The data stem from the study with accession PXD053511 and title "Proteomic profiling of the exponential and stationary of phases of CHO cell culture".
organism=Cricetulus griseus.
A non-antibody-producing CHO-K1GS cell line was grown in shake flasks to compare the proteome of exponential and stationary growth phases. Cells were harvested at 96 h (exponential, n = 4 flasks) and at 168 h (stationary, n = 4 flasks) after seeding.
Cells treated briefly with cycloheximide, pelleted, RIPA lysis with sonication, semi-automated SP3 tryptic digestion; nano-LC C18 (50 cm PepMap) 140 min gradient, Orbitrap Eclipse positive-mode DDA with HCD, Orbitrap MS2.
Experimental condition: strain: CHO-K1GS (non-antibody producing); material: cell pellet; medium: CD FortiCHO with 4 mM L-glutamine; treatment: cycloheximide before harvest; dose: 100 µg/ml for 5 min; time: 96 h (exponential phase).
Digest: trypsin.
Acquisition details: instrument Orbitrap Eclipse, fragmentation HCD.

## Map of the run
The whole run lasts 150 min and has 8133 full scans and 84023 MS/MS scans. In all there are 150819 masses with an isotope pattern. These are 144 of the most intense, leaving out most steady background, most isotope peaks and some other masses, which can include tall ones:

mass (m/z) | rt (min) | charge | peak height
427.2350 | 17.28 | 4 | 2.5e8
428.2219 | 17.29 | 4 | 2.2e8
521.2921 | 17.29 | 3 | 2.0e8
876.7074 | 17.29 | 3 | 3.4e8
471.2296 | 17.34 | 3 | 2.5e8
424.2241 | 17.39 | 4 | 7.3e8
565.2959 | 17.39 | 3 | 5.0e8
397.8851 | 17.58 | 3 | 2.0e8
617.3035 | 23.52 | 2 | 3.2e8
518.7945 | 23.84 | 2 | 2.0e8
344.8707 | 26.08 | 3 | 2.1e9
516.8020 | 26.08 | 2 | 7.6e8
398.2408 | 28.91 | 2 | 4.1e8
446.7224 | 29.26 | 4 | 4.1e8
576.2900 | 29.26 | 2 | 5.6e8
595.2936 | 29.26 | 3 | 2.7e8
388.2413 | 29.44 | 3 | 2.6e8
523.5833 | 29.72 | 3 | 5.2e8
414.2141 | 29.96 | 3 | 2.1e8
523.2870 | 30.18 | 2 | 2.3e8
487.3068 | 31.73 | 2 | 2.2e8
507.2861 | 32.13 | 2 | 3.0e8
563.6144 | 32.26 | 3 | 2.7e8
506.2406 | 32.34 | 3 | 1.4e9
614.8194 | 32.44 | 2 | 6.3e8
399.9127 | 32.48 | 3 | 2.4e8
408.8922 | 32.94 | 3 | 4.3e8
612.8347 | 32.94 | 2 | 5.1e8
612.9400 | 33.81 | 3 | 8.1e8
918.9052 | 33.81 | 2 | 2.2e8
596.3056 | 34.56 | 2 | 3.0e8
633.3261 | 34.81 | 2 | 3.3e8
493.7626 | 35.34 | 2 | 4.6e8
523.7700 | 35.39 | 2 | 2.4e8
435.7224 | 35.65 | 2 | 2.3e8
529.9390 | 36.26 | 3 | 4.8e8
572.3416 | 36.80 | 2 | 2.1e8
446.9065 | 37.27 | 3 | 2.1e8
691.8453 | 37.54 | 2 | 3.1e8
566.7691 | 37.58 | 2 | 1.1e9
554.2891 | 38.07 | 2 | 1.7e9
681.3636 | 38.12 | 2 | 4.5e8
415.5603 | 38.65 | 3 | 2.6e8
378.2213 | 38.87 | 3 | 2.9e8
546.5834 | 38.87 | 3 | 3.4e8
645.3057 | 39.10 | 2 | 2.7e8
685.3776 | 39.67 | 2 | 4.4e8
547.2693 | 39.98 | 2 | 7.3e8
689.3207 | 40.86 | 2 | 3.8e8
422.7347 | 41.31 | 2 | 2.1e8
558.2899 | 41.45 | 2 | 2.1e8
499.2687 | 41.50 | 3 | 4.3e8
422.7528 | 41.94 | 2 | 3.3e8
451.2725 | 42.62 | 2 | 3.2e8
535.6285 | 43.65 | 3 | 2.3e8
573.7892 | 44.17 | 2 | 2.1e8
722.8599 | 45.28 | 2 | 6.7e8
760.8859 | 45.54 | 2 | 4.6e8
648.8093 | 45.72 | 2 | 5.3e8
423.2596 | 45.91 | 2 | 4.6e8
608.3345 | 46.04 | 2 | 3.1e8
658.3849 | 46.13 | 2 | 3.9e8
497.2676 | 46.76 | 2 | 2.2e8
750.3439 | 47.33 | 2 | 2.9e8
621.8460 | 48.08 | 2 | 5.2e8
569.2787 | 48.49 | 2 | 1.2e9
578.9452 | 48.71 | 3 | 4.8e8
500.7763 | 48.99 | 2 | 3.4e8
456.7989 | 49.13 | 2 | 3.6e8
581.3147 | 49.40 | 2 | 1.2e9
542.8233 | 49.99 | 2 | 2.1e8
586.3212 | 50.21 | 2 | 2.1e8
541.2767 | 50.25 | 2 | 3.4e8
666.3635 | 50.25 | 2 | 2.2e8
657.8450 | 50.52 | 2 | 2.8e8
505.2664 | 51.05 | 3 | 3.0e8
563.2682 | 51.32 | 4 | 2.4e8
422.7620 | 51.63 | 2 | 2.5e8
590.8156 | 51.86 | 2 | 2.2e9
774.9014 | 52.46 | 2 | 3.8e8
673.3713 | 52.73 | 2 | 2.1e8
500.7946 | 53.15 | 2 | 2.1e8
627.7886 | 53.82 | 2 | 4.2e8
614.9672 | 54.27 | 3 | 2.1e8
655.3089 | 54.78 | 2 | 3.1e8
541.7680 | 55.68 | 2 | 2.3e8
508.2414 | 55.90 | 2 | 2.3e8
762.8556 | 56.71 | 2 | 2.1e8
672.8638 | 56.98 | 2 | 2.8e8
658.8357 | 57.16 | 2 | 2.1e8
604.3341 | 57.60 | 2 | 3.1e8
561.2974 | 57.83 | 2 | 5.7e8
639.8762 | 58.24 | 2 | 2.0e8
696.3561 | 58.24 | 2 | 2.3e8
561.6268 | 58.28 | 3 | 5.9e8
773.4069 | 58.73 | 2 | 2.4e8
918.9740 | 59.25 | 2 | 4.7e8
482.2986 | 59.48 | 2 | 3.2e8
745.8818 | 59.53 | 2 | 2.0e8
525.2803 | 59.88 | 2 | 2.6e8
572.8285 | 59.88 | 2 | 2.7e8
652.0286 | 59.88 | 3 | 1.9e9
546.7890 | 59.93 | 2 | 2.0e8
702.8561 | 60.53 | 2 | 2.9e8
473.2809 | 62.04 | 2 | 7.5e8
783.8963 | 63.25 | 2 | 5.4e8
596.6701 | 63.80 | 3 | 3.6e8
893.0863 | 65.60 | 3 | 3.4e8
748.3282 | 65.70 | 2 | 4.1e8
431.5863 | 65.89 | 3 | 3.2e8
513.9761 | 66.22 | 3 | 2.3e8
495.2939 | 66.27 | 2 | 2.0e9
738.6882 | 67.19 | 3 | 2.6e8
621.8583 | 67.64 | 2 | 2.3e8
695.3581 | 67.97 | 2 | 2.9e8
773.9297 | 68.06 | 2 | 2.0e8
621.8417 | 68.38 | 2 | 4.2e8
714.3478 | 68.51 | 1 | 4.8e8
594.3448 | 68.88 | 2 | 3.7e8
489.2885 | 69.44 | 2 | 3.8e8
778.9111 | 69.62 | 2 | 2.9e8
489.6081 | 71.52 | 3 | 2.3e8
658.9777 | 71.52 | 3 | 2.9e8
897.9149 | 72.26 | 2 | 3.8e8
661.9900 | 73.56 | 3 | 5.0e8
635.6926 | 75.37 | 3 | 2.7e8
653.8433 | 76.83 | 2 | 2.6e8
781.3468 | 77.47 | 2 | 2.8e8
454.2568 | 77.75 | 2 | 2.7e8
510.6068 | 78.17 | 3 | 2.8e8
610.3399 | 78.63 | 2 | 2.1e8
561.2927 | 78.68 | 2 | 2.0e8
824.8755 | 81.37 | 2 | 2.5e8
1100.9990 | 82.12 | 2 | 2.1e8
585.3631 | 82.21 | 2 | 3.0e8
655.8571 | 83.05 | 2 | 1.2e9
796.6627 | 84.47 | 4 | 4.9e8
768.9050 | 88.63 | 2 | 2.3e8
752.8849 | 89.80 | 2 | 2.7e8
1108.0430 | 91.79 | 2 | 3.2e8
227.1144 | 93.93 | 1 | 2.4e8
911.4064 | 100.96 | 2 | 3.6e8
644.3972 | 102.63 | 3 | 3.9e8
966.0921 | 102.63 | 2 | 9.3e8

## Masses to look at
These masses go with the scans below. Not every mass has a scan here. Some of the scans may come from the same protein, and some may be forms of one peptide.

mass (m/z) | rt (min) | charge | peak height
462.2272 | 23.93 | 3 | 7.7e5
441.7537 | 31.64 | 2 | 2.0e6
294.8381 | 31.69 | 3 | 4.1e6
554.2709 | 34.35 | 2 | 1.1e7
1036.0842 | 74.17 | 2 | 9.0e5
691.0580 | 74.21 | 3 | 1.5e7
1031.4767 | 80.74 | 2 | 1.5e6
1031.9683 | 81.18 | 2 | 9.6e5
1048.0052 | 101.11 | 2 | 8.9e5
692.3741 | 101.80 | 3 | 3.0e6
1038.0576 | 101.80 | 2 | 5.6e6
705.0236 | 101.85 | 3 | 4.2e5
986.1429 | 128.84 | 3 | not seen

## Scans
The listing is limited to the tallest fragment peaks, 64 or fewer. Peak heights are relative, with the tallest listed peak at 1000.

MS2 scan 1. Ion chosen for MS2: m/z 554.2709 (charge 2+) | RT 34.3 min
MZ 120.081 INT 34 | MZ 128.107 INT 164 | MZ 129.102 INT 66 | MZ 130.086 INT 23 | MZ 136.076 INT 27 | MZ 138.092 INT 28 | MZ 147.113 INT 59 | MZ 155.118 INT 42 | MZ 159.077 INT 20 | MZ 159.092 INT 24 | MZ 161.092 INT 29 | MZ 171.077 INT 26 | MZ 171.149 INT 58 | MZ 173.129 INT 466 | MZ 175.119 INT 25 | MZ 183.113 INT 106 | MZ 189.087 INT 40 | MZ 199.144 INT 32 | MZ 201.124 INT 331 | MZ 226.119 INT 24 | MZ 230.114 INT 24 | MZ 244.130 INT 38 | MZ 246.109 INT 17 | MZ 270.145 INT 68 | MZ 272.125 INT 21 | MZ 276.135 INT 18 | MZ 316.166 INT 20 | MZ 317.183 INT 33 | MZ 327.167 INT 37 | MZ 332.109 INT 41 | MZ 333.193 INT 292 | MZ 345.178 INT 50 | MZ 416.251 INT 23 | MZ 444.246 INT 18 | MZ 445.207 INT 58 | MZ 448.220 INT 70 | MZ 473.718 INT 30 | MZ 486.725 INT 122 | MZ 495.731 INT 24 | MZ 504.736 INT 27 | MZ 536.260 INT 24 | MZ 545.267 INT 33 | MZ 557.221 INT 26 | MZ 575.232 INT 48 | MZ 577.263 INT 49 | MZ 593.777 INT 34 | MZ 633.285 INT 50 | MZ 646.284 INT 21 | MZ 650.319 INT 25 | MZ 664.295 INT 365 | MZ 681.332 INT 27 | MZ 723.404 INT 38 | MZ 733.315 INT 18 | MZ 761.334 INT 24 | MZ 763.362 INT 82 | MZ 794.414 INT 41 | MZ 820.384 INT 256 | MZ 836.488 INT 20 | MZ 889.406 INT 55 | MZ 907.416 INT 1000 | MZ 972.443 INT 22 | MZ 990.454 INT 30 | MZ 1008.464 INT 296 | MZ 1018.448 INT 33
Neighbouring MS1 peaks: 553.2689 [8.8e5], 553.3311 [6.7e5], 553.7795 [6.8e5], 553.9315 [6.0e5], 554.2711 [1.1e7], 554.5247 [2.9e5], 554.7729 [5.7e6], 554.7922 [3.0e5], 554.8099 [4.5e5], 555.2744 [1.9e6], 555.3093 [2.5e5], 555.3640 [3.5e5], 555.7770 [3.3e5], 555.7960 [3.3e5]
Ion assignments: y1 +K 147.113, y2 +W 333.193, y3 +D 448.220, y4 +E 577.263, y5 +S 664.295, y6 +V 763.362, y7 +G 820.384, y8 +S 907.416, y9 +T 1008.464, y9^2 504.736, b2 +VT 201.124, b4 +SG 345.178, b5 +V 444.246, y1-H2O 129.102, y1-NH3 130.086, y2-NH3 316.166, y5-H2O 646.284, y8-H2O 889.406, y8-H2O^2 445.207, y9-H2O 990.454, y9-H2O^2 495.731, b2-H2O 183.113, b3-H2O 270.145, b4-H2O 327.167, a2 173.129, a4 317.183, a5 416.251, precursor-H2O^2 545.267, TS-CO internal 161.092, TS-H2O internal 171.077, TS internal 189.087, SGV-H2O internal 226.119, SGV internal 244.130, TSG internal 246.109, SED internal 332.109, W immonium 159.092
Putative peptide: VTSGVSEDWK [99%]

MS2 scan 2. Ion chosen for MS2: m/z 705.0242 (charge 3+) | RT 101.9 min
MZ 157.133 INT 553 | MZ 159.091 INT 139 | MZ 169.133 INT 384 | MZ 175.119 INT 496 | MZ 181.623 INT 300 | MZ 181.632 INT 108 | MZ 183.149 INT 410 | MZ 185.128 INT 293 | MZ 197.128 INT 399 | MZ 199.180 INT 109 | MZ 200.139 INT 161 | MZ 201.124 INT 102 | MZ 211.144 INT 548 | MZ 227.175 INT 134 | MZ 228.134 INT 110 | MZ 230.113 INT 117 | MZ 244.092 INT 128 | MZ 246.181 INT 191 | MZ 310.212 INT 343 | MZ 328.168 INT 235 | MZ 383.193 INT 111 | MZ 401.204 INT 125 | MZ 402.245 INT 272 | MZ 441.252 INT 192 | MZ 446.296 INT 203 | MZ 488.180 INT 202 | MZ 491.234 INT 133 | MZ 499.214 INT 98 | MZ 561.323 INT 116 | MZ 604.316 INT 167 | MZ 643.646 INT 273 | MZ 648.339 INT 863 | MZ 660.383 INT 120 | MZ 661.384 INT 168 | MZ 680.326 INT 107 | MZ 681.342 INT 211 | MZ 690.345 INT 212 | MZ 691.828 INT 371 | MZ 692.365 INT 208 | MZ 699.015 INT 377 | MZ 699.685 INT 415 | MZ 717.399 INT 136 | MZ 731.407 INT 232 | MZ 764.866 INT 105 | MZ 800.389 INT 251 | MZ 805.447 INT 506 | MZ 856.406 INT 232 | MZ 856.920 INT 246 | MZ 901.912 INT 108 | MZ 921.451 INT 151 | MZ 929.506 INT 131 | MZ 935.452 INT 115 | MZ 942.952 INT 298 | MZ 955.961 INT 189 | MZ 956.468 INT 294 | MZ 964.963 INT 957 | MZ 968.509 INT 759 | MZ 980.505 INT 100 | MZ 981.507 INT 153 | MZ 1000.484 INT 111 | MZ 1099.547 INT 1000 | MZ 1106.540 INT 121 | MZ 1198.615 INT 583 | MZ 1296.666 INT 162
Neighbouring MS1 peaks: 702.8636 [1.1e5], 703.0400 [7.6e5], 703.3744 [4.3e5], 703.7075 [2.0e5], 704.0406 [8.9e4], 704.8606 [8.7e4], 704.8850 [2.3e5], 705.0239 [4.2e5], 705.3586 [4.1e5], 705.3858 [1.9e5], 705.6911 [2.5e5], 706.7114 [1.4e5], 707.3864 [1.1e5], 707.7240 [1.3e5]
Ion assignments: -
Putative peptide: unknown

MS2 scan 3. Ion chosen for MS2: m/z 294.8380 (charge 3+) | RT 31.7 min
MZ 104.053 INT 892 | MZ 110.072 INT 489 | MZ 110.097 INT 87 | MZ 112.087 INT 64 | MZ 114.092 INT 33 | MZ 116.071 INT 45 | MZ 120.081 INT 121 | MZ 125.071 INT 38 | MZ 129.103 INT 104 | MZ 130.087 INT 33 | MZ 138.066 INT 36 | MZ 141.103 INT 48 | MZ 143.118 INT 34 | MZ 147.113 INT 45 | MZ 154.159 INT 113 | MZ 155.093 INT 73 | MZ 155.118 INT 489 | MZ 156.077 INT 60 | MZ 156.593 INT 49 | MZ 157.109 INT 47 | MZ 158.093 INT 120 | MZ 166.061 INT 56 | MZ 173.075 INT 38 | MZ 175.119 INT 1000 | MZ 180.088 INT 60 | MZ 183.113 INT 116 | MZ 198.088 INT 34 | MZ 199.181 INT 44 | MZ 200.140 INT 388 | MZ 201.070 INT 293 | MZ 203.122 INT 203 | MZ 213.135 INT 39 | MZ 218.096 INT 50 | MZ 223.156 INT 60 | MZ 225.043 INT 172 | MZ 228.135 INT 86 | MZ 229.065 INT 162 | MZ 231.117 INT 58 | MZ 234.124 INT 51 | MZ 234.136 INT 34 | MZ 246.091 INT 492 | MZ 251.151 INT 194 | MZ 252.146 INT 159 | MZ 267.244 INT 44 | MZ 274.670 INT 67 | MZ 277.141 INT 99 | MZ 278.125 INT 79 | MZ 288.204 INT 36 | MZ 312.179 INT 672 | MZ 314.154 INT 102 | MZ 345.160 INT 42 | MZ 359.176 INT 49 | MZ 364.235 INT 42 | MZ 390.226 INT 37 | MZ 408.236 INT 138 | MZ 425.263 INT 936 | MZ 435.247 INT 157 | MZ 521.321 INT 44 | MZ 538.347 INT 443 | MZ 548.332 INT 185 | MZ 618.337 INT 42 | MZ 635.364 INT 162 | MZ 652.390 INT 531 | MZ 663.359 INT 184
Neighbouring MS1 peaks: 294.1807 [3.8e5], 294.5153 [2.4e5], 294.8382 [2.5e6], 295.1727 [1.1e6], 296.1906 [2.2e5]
Ion assignments: y1 +R 175.119, y2 +H 312.179, y2^2 156.593, y3 +L 425.263, y3^2 213.135, y4 +I 538.347, y5 +N 652.390, b2 +VM 231.117, b3 +N 345.160, y1-H2O 157.109, y1-NH3 158.093, y3-NH3 408.236, y4-NH3 521.321, y5-NH3 635.364, a2 203.122, NI-CO internal 200.140, MN-CO internal 218.096, LH-CO internal 223.156, NI internal 228.135, MN internal 246.091, LH internal 251.151, MNI internal 359.176, ILH internal 364.235, M immonium 104.053, H immonium 110.072, R-NH3 immonium 112.087
Putative peptide: VMNILHR [99%]

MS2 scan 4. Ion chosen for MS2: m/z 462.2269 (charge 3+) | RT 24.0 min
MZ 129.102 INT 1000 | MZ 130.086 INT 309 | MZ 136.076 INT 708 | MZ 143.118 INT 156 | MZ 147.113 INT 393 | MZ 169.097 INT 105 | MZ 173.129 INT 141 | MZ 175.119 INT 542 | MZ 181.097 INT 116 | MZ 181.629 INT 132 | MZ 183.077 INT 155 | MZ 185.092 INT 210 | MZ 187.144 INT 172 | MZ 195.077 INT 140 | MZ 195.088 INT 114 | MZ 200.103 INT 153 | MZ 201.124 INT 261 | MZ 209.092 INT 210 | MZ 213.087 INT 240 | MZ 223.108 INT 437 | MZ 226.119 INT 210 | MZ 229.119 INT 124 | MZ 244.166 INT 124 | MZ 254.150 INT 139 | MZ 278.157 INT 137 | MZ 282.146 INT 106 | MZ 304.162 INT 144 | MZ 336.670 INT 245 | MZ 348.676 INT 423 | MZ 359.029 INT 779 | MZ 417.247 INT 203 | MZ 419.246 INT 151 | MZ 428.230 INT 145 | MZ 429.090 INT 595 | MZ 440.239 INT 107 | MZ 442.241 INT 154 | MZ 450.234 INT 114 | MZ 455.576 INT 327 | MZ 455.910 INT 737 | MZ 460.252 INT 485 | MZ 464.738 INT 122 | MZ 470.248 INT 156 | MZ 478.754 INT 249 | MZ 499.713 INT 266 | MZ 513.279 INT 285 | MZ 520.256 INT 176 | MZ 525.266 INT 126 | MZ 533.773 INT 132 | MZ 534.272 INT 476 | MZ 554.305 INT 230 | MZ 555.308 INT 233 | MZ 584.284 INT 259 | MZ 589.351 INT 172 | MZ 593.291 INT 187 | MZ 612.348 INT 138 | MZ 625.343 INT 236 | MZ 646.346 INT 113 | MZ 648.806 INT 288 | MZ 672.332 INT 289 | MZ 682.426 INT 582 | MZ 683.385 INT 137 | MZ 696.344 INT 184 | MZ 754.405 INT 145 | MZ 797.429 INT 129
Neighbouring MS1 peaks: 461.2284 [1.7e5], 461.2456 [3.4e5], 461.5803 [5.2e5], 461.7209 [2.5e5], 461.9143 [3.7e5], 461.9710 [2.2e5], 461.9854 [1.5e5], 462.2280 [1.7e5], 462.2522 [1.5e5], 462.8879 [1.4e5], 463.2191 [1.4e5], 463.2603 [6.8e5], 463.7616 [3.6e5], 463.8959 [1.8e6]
Ion assignments: y1 +R 175.119, y3 +ML 419.246, y5 +AV 589.351, y8^2 +SDH 464.738, y10^2 +EQ 593.291, b2 +AQ 200.103, y9-NH3^2 520.256, y10-H2O^2 584.284, y11-NH3^2 648.806, b2-NH3 183.077
Putative peptide: AQEQSDHAVMLR [90%]

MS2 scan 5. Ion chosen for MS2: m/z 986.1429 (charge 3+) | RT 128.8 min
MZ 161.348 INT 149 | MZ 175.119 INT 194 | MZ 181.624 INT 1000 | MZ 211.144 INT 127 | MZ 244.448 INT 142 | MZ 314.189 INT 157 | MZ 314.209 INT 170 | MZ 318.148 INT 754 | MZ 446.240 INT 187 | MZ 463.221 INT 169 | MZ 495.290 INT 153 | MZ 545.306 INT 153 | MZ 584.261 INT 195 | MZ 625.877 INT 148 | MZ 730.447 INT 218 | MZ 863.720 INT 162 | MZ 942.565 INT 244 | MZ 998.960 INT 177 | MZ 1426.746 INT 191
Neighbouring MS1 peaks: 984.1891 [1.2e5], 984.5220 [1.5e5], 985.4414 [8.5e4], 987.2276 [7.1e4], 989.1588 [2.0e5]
Ion assignments: -
Putative peptide: unassigned

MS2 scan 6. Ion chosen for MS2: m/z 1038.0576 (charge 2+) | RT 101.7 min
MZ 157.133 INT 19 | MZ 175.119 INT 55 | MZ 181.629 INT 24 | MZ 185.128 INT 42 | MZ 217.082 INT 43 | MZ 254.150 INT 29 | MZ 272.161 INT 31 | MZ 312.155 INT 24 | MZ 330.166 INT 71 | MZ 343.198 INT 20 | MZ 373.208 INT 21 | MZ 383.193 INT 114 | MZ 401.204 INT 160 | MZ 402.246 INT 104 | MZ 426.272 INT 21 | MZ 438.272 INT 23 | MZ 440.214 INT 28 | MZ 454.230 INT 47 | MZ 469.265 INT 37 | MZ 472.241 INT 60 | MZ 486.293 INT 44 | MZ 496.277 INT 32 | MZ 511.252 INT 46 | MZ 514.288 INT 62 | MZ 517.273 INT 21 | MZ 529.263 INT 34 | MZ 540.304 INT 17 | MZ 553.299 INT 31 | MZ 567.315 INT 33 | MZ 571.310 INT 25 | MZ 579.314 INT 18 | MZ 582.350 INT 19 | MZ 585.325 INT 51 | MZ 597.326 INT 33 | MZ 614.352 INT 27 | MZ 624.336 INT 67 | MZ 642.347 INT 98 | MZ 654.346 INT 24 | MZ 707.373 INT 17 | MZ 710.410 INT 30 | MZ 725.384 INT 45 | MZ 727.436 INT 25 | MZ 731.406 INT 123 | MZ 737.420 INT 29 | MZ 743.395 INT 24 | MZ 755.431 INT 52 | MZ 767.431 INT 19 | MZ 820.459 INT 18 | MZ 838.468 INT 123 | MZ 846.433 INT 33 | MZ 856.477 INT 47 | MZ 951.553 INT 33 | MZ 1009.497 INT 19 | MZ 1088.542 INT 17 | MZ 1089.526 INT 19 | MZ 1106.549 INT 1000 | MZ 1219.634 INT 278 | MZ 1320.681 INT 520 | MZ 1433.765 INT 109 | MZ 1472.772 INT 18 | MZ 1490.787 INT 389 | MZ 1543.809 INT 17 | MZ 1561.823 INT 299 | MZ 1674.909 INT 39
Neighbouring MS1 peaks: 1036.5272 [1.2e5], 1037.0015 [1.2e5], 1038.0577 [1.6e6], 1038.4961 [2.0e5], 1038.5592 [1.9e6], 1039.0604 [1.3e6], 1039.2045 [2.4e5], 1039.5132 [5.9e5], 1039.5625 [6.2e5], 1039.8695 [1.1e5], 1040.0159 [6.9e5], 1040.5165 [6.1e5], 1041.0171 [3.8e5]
Ion assignments: y1 +R 175.119, y3 +QV 402.246, y4 +D 517.273, y6 +TL 731.406, y7 +D 846.433, y8 +Y 1009.497, y9 +P 1106.549, y10 +L 1219.634, y11 +T 1320.681, y12 +L 1433.765, y13 +G 1490.787, y14 +A 1561.823, y15 +I 1674.909, b2 +AL 185.128, b3 +S 272.161, b4 +E 401.204, b5 +I 514.288, b6 +A 585.325, b7 +G 642.347, b8 +L 755.431, b9 +T 856.477, y9-H2O 1088.542, y9-NH3 1089.526, y13-H2O 1472.772, y14-H2O 1543.809, b3-H2O 254.150, b4-H2O 383.193, b5-H2O 496.277, b6-H2O 567.315, b7-H2O 624.336, b8-H2O 737.420, b9-H2O 838.468, b10-H2O 951.553, a2 157.133, a4 373.208, a5 486.293, a7 614.352, a8 727.436, SE internal 217.082, LSE-H2O internal 312.155, LSE internal 330.166, AGLT internal 343.198
Putative peptide: ALSEIAGLTLPYDTLDQVR [99%]

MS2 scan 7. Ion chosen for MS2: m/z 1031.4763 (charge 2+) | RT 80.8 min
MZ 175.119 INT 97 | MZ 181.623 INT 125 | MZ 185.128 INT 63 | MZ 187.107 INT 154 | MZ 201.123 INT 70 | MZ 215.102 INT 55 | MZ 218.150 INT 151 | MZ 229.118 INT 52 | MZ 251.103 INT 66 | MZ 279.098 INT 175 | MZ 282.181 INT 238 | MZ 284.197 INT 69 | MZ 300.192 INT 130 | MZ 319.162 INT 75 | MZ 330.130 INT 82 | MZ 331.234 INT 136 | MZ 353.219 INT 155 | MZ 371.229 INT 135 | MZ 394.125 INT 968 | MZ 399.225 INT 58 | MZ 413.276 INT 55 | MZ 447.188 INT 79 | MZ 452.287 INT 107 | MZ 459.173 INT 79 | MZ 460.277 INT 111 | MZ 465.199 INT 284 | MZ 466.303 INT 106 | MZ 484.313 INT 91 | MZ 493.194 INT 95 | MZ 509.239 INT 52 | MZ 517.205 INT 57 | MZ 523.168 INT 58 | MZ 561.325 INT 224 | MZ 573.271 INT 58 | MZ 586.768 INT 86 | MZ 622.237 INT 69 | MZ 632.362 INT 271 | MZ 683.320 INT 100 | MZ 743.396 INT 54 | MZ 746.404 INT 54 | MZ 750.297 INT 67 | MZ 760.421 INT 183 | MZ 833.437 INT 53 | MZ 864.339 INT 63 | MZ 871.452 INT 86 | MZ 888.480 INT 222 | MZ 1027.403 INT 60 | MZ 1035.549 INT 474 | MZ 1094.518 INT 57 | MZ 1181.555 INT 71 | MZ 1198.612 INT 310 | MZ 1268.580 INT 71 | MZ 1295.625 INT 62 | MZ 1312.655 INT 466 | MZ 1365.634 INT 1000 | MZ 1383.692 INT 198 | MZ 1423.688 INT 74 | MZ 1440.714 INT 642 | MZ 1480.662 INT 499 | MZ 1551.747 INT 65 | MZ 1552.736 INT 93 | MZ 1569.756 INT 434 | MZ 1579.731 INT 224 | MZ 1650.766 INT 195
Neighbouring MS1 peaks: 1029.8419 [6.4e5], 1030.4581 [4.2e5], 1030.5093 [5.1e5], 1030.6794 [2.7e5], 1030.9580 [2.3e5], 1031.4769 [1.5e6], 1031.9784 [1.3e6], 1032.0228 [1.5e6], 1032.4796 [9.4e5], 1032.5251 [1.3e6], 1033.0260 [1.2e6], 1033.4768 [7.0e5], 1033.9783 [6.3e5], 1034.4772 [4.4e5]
Ion assignments: y2 +AK 218.150, y3 +L 331.234, y4 +E 460.277, y5 +T 561.325, y6 +A 632.362, y7 +Q 760.421, y8 +Q 888.480, y9 +F 1035.549, y10 +Y 1198.612, y11 +N 1312.655, y12 +A 1383.692, y13 +G 1440.714, y14 +E 1569.756, b2 +YD 279.098, b3 +D 394.125, b4 +V 493.194, b5 +E 622.237, b7 +GA 750.297, b8 +N 864.339, b9 +Y 1027.403, y2-NH3 201.123, y7-NH3 743.396, y8-NH3 871.452, y11-NH3 1295.625, y13-NH3 1423.688, y14-H2O 1551.747, y14-NH3 1552.736, a2 251.103, a4 465.199, LA internal 185.128, DV-CO internal 187.107, DV internal 215.102, VE internal 229.118, DDV internal 330.130, DDVE internal 459.173
Putative peptide: YDDVEGANYFQQATELAK [99%]
Likely also present: LSVLAVDPSSC[+57.0215]TSGGSLLGDK (2+, m/z 1032.02): b3 300.192, y3 319.162, b4 413.276, b5 484.313, y8 746.404, y9 833.437, y11 1094.518, y12 1181.555, y13 1268.580, y14 1365.634, y15 1480.662, y16 1579.731, y17 1650.766

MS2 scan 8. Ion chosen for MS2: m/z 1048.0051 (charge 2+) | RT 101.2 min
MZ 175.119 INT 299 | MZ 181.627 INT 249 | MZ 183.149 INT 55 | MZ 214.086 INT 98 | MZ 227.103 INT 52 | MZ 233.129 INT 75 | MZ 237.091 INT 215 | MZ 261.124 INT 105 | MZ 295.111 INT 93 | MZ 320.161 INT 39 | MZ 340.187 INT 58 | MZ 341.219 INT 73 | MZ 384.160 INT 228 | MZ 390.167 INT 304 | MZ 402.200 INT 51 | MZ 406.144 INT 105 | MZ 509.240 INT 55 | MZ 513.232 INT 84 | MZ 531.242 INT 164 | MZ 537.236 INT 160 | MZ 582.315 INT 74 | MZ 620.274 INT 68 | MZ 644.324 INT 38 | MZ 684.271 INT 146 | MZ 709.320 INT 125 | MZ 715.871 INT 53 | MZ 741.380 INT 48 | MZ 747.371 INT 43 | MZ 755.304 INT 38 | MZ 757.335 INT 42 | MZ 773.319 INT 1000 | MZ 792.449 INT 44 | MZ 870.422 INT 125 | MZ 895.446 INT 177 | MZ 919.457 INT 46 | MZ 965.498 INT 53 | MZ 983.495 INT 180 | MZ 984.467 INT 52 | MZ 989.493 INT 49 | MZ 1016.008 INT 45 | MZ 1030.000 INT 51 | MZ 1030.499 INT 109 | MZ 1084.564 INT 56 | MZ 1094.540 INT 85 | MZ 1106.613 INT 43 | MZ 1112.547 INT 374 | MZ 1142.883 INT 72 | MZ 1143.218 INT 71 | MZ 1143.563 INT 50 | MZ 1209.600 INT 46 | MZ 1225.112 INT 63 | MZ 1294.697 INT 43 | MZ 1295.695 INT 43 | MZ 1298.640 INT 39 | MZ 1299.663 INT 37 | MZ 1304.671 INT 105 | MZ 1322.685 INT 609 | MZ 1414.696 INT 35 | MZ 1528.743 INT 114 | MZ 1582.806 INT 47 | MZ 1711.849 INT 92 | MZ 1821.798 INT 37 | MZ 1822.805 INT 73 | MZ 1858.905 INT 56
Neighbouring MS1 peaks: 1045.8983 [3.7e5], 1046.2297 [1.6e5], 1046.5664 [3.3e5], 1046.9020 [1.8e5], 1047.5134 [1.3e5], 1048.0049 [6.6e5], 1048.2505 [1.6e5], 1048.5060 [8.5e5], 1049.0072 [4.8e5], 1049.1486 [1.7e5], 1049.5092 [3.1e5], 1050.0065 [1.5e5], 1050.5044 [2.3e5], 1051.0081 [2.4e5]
Ion assignments: -
Putative peptide: no peptide assigned

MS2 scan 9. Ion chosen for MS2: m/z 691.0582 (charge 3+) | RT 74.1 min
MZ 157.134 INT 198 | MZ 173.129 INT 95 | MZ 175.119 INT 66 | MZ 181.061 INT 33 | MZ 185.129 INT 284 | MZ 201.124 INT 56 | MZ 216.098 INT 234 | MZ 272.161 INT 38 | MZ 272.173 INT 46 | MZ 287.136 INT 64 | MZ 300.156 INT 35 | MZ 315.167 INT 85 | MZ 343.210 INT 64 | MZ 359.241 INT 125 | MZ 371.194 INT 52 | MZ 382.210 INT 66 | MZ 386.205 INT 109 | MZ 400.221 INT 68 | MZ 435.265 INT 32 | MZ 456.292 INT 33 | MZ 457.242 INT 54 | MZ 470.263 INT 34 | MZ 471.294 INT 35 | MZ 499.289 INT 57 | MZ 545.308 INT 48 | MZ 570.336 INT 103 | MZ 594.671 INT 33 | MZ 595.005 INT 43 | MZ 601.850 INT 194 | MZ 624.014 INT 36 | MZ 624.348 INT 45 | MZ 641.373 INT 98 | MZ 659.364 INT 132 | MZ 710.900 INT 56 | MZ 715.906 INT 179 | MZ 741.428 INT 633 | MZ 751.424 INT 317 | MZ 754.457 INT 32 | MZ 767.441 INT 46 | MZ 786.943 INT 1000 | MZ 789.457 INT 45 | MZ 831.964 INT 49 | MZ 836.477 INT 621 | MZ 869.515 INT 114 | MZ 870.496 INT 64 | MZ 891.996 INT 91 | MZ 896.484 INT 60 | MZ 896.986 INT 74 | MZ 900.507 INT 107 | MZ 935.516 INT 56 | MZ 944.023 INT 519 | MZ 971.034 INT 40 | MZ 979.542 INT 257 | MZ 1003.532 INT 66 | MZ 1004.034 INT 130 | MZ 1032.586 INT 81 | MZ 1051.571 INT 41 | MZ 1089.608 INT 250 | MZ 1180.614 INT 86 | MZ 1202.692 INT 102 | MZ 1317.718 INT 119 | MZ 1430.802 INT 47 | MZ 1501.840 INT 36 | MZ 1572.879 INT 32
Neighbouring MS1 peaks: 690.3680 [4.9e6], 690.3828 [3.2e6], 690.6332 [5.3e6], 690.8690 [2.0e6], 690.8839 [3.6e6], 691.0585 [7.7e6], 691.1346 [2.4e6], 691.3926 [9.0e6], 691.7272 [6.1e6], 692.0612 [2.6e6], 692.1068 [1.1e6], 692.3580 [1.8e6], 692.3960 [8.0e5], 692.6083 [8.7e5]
Ion assignments: y1 +R 175.119, y3 +AI 359.241, y7 741.428, y8 +K 869.515, y8^2 435.265, y9 +Y 1032.586, y10 +G 1089.608, y10^2 545.308, y11 +L 1202.692, y11^2 601.850, y12 +D 1317.718, y12^2 659.364, y13 +L 1430.802, y13^2 715.906, y14 +A 1501.840, y14^2 751.424, y15 +A 1572.879, y15^2 786.943, y16^2 +V 836.477, y17^2 +Q 900.507, y18^2 +S 944.023, y19^2 +A 979.542, b2 +IA 185.129, b3 +S 272.161, b4 +Q 400.221, b5 +V 499.289, y4-NH3 457.242, y17-NH3^2 891.996, y18-NH3^2 935.516, y19-NH3^2 971.034, b4-H2O 382.210, a2 157.134, a5 471.294, SQ internal 216.098, ASQ internal 287.136, ALD internal 300.156, SQV internal 315.167, AALD internal 371.194, ASQV internal 386.205
Putative peptide: IASQVAALDLGYKPGIDAIR [99%]
Likely also present: VKEQLEAAKPEPVIEEVDLANLAPR (4+, m/z 690.38): y2 272.173, y3 343.210, y4 456.292, y5 570.336, y6 641.373, y7 754.457

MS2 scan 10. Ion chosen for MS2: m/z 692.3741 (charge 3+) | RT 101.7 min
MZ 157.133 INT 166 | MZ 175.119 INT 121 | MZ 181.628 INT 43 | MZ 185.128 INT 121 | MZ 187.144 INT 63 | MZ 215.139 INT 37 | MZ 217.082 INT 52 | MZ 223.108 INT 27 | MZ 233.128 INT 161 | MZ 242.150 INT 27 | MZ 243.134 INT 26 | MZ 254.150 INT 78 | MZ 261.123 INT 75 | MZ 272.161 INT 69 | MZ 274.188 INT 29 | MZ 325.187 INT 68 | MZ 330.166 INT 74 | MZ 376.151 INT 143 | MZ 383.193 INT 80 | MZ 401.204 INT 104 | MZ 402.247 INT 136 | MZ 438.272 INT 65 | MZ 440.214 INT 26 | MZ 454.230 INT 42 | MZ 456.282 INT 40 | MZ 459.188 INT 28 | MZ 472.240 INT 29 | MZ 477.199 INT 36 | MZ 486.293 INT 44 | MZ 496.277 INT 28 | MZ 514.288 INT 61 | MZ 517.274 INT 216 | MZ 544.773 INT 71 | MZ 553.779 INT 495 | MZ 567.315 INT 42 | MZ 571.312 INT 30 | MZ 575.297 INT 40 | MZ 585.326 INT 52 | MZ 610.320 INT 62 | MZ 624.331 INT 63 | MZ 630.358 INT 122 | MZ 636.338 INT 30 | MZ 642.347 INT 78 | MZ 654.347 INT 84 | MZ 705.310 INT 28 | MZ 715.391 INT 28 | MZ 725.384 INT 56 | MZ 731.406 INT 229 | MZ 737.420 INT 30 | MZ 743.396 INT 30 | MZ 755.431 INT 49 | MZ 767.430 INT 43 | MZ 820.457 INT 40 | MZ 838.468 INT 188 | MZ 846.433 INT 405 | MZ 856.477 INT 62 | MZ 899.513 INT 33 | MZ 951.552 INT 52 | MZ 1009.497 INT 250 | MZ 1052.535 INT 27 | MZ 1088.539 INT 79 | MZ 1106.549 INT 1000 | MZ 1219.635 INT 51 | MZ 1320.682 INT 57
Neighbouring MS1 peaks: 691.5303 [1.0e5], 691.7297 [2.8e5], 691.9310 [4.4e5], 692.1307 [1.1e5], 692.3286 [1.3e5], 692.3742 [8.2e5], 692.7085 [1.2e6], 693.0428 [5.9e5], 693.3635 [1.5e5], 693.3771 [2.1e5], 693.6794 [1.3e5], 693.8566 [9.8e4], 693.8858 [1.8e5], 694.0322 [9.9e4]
Same neutral mass as scan 6, in a different charge state and at about the same time. Recurring here: scan 6's y3, y4, y6, y7, y8, y9, y10 and y11.
Ion assignments: y1 +R 175.119, y2 +V 274.188, y3 +Q 402.247, y4 +D 517.274, y5 +L 630.358, y6 +T 731.406, y7 +D 846.433, y8 +Y 1009.497, y9 +P 1106.549, y9^2 553.779, y10 +L 1219.635, y10^2 610.320, y11 +T 1320.682, b2 +AL 185.128, b3 +S 272.161, b4 +E 401.204, b5 +I 514.288, b6 +A 585.326, b7 +G 642.347, b8 +L 755.431, b9 +T 856.477, y9-H2O 1088.539, y9-H2O^2 544.773, b3-H2O 254.150, b4-H2O 383.193, b5-H2O 496.277, b6-H2O 567.315, b7-H2O 624.331, b8-H2O 737.420, b9-H2O 838.468, b10-H2O 951.552, a2 157.133, a5 486.293, LT-CO internal 187.144, LT internal 215.139, SE internal 217.082, PY-CO internal 233.128, IAG internal 242.150, EI internal 243.134, PY internal 261.123, LSE internal 330.166, PYD internal 376.151, PYDT internal 477.199, PYDTLD internal 705.310
Putative peptide: ALSEIAGLTLPYDTLDQVR [99%]

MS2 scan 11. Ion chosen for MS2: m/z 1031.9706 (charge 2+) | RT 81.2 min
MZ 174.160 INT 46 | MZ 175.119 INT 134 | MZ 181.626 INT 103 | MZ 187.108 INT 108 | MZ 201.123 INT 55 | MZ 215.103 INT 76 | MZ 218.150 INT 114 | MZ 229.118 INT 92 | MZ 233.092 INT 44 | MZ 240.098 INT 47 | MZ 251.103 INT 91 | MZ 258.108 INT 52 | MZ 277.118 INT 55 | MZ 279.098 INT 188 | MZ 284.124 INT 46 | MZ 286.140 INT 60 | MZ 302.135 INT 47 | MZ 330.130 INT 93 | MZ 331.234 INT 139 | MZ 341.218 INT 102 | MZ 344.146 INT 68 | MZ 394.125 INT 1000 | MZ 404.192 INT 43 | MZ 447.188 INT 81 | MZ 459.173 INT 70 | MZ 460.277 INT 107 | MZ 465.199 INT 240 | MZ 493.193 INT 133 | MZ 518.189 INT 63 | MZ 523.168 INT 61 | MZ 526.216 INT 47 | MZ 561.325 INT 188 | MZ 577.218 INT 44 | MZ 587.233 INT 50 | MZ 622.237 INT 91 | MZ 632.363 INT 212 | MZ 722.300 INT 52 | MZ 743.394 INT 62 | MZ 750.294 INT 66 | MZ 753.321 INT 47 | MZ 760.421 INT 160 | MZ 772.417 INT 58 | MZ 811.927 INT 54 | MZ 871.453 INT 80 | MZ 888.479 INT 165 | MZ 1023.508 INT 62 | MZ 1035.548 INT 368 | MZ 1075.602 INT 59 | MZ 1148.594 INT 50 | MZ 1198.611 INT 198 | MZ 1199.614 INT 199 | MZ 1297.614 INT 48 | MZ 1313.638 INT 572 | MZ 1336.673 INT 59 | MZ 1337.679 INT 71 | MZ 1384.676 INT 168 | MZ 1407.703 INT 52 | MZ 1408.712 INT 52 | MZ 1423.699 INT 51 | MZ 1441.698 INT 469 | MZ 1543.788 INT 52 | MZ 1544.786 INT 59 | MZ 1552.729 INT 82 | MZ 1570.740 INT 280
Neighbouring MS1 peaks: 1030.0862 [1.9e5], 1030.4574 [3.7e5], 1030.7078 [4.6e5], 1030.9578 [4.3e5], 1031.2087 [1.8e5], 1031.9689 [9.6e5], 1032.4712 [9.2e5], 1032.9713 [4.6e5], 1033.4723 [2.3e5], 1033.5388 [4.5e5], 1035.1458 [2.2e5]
Against scan 7, this peptide measures about 0.99 Da heavier. Shared peaks include scan 7's y3, y4, y5, y6, y7, y8, y9 and y10. Shifted by that mass: scan 7's y11 to 1313.638, y12 to 1384.676, y13 to 1441.698, y14 to 1570.740.
Ion assignments: y2 +AK 218.150, y3 +L 331.234, y4 +E 460.277, y5 +T 561.325, y6 +A 632.363, y7 +Q 760.421, y8 +Q 888.479, y9 +F 1035.548, y10 +Y 1198.611, y11 +N[+0.9840] 1313.638, y12 +A 1384.676, y13 +G 1441.698, y14 +E 1570.740, b2 +YD 279.098, b3 +D 394.125, b4 +V 493.193, b5 +E 622.237, b7 +GA 750.294, y2-NH3 201.123, y7-NH3 743.394, y8-NH3 871.453, y13-H2O 1423.699, y14-H2O 1552.729, a2 251.103, a4 465.199, a7 722.300, DV-CO internal 187.108, DV internal 215.103, VE internal 229.118, EGA-H2O internal 240.098, EGA internal 258.108, ATE-H2O internal 284.124, VEG internal 286.140, ATE internal 302.135, DDV internal 330.130, DVE internal 344.146, FQQ internal 404.192, DDVE internal 459.173, y10 13C 1199.614
Putative peptide: YDDVEGAN[+0.9840]YFQQATELAK [98%]

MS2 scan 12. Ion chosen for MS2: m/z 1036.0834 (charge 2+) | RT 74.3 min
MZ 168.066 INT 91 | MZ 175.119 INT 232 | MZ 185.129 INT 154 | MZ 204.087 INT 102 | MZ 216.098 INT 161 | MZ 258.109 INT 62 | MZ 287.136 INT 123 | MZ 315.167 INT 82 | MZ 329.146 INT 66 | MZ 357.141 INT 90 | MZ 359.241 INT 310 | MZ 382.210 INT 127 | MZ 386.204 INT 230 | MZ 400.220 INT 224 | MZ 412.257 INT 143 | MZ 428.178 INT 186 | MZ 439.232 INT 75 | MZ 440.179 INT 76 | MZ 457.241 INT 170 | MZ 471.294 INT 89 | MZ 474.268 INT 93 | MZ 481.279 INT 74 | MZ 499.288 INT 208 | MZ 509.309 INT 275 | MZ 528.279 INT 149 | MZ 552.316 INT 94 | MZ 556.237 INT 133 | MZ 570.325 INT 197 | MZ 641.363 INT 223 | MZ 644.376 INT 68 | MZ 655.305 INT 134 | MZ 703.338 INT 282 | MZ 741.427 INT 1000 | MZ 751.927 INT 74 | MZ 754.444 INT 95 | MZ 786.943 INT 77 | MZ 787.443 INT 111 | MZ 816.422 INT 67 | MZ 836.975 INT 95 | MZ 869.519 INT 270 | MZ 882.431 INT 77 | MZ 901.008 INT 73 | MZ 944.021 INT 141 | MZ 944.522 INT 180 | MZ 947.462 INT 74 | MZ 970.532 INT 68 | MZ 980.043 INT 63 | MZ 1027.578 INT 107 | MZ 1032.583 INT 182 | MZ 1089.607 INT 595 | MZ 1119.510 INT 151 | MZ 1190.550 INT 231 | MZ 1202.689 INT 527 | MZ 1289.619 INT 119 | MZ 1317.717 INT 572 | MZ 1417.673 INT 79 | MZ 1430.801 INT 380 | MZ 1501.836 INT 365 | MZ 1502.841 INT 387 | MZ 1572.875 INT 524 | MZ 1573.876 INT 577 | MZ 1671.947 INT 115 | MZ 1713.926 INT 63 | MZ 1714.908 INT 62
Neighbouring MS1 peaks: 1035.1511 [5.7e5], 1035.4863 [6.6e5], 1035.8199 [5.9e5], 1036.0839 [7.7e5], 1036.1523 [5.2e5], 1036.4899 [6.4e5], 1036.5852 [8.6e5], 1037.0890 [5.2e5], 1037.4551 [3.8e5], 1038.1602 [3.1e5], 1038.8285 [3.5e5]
Same neutral mass as scan 9, at another charge and at about the same time. Recurring here: scan 9's y10, y11, y12, y13, y14, y15, y15^2 and y18^2.
Ion assignments: y1 +R 175.119, y3 +AI 359.241, y4 +D 474.268, y6 +GI 644.376, y7 +P 741.427, y8 +K 869.519, y9 +Y 1032.583, y10 +G 1089.607, y11 +L 1202.689, y12 +D 1317.717, y13 +L 1430.801, y14 +A 1501.836, y15 +A 1572.875, y15^2 786.943, y16 +V 1671.947, y18^2 +SQ 944.021, b2 +IA 185.129, b4 +SQ 400.220, b5 +V 499.288, b6 +A 570.325, b7 +A 641.363, b8 +L 754.444, y4-NH3 457.241, y19-H2O^2 970.532, b4-H2O 382.210, b5-H2O 481.279, b6-H2O 552.316, a5 471.294, precursor-NH3^2 1027.578, SQ internal 216.098, ASQ internal 287.136, SQV internal 315.167, ASQV internal 386.204, y15^2 13C 787.443, y18^2 13C 944.522, y14 13C 1502.841, y15 13C 1573.876
Putative peptide: IASQVAALDLGYKPGIDAIR [99%]

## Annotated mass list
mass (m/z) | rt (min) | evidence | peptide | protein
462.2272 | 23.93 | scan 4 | AQEQSDHAVMLR | Gcc1
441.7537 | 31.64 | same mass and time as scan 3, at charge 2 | VMNILHR | Ndufs1
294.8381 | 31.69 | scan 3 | VMNILHR | Ndufs1
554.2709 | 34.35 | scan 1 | VTSGVSEDWK | Ndufs1
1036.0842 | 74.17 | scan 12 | IASQVAALDLGYKPGIDAIR | Ndufs1
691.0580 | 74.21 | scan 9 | IASQVAALDLGYKPGIDAIR | Ndufs1
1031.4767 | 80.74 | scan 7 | YDDVEGANYFQQATELAK | Ndufs1
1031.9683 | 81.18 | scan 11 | YDDVEGAN[+0.9840]YFQQATELAK | Ndufs1
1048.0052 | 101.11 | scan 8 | no label | -
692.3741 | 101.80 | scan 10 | ALSEIAGLTLPYDTLDQVR | Ndufs1
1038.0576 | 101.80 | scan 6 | ALSEIAGLTLPYDTLDQVR | Ndufs1
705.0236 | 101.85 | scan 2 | no label | -
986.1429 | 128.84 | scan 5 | no label | -

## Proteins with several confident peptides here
- Scans 1, 3, 6, 7, 9, 10, 11 and 12: 5 peptides of NADH-ubiquinone oxidoreductase 75 kDa subunit, mitochondrial (Ndufs1, G3HDL7). These scans cover residues 502-538, 625-643 and 656-673 of its 727 residues.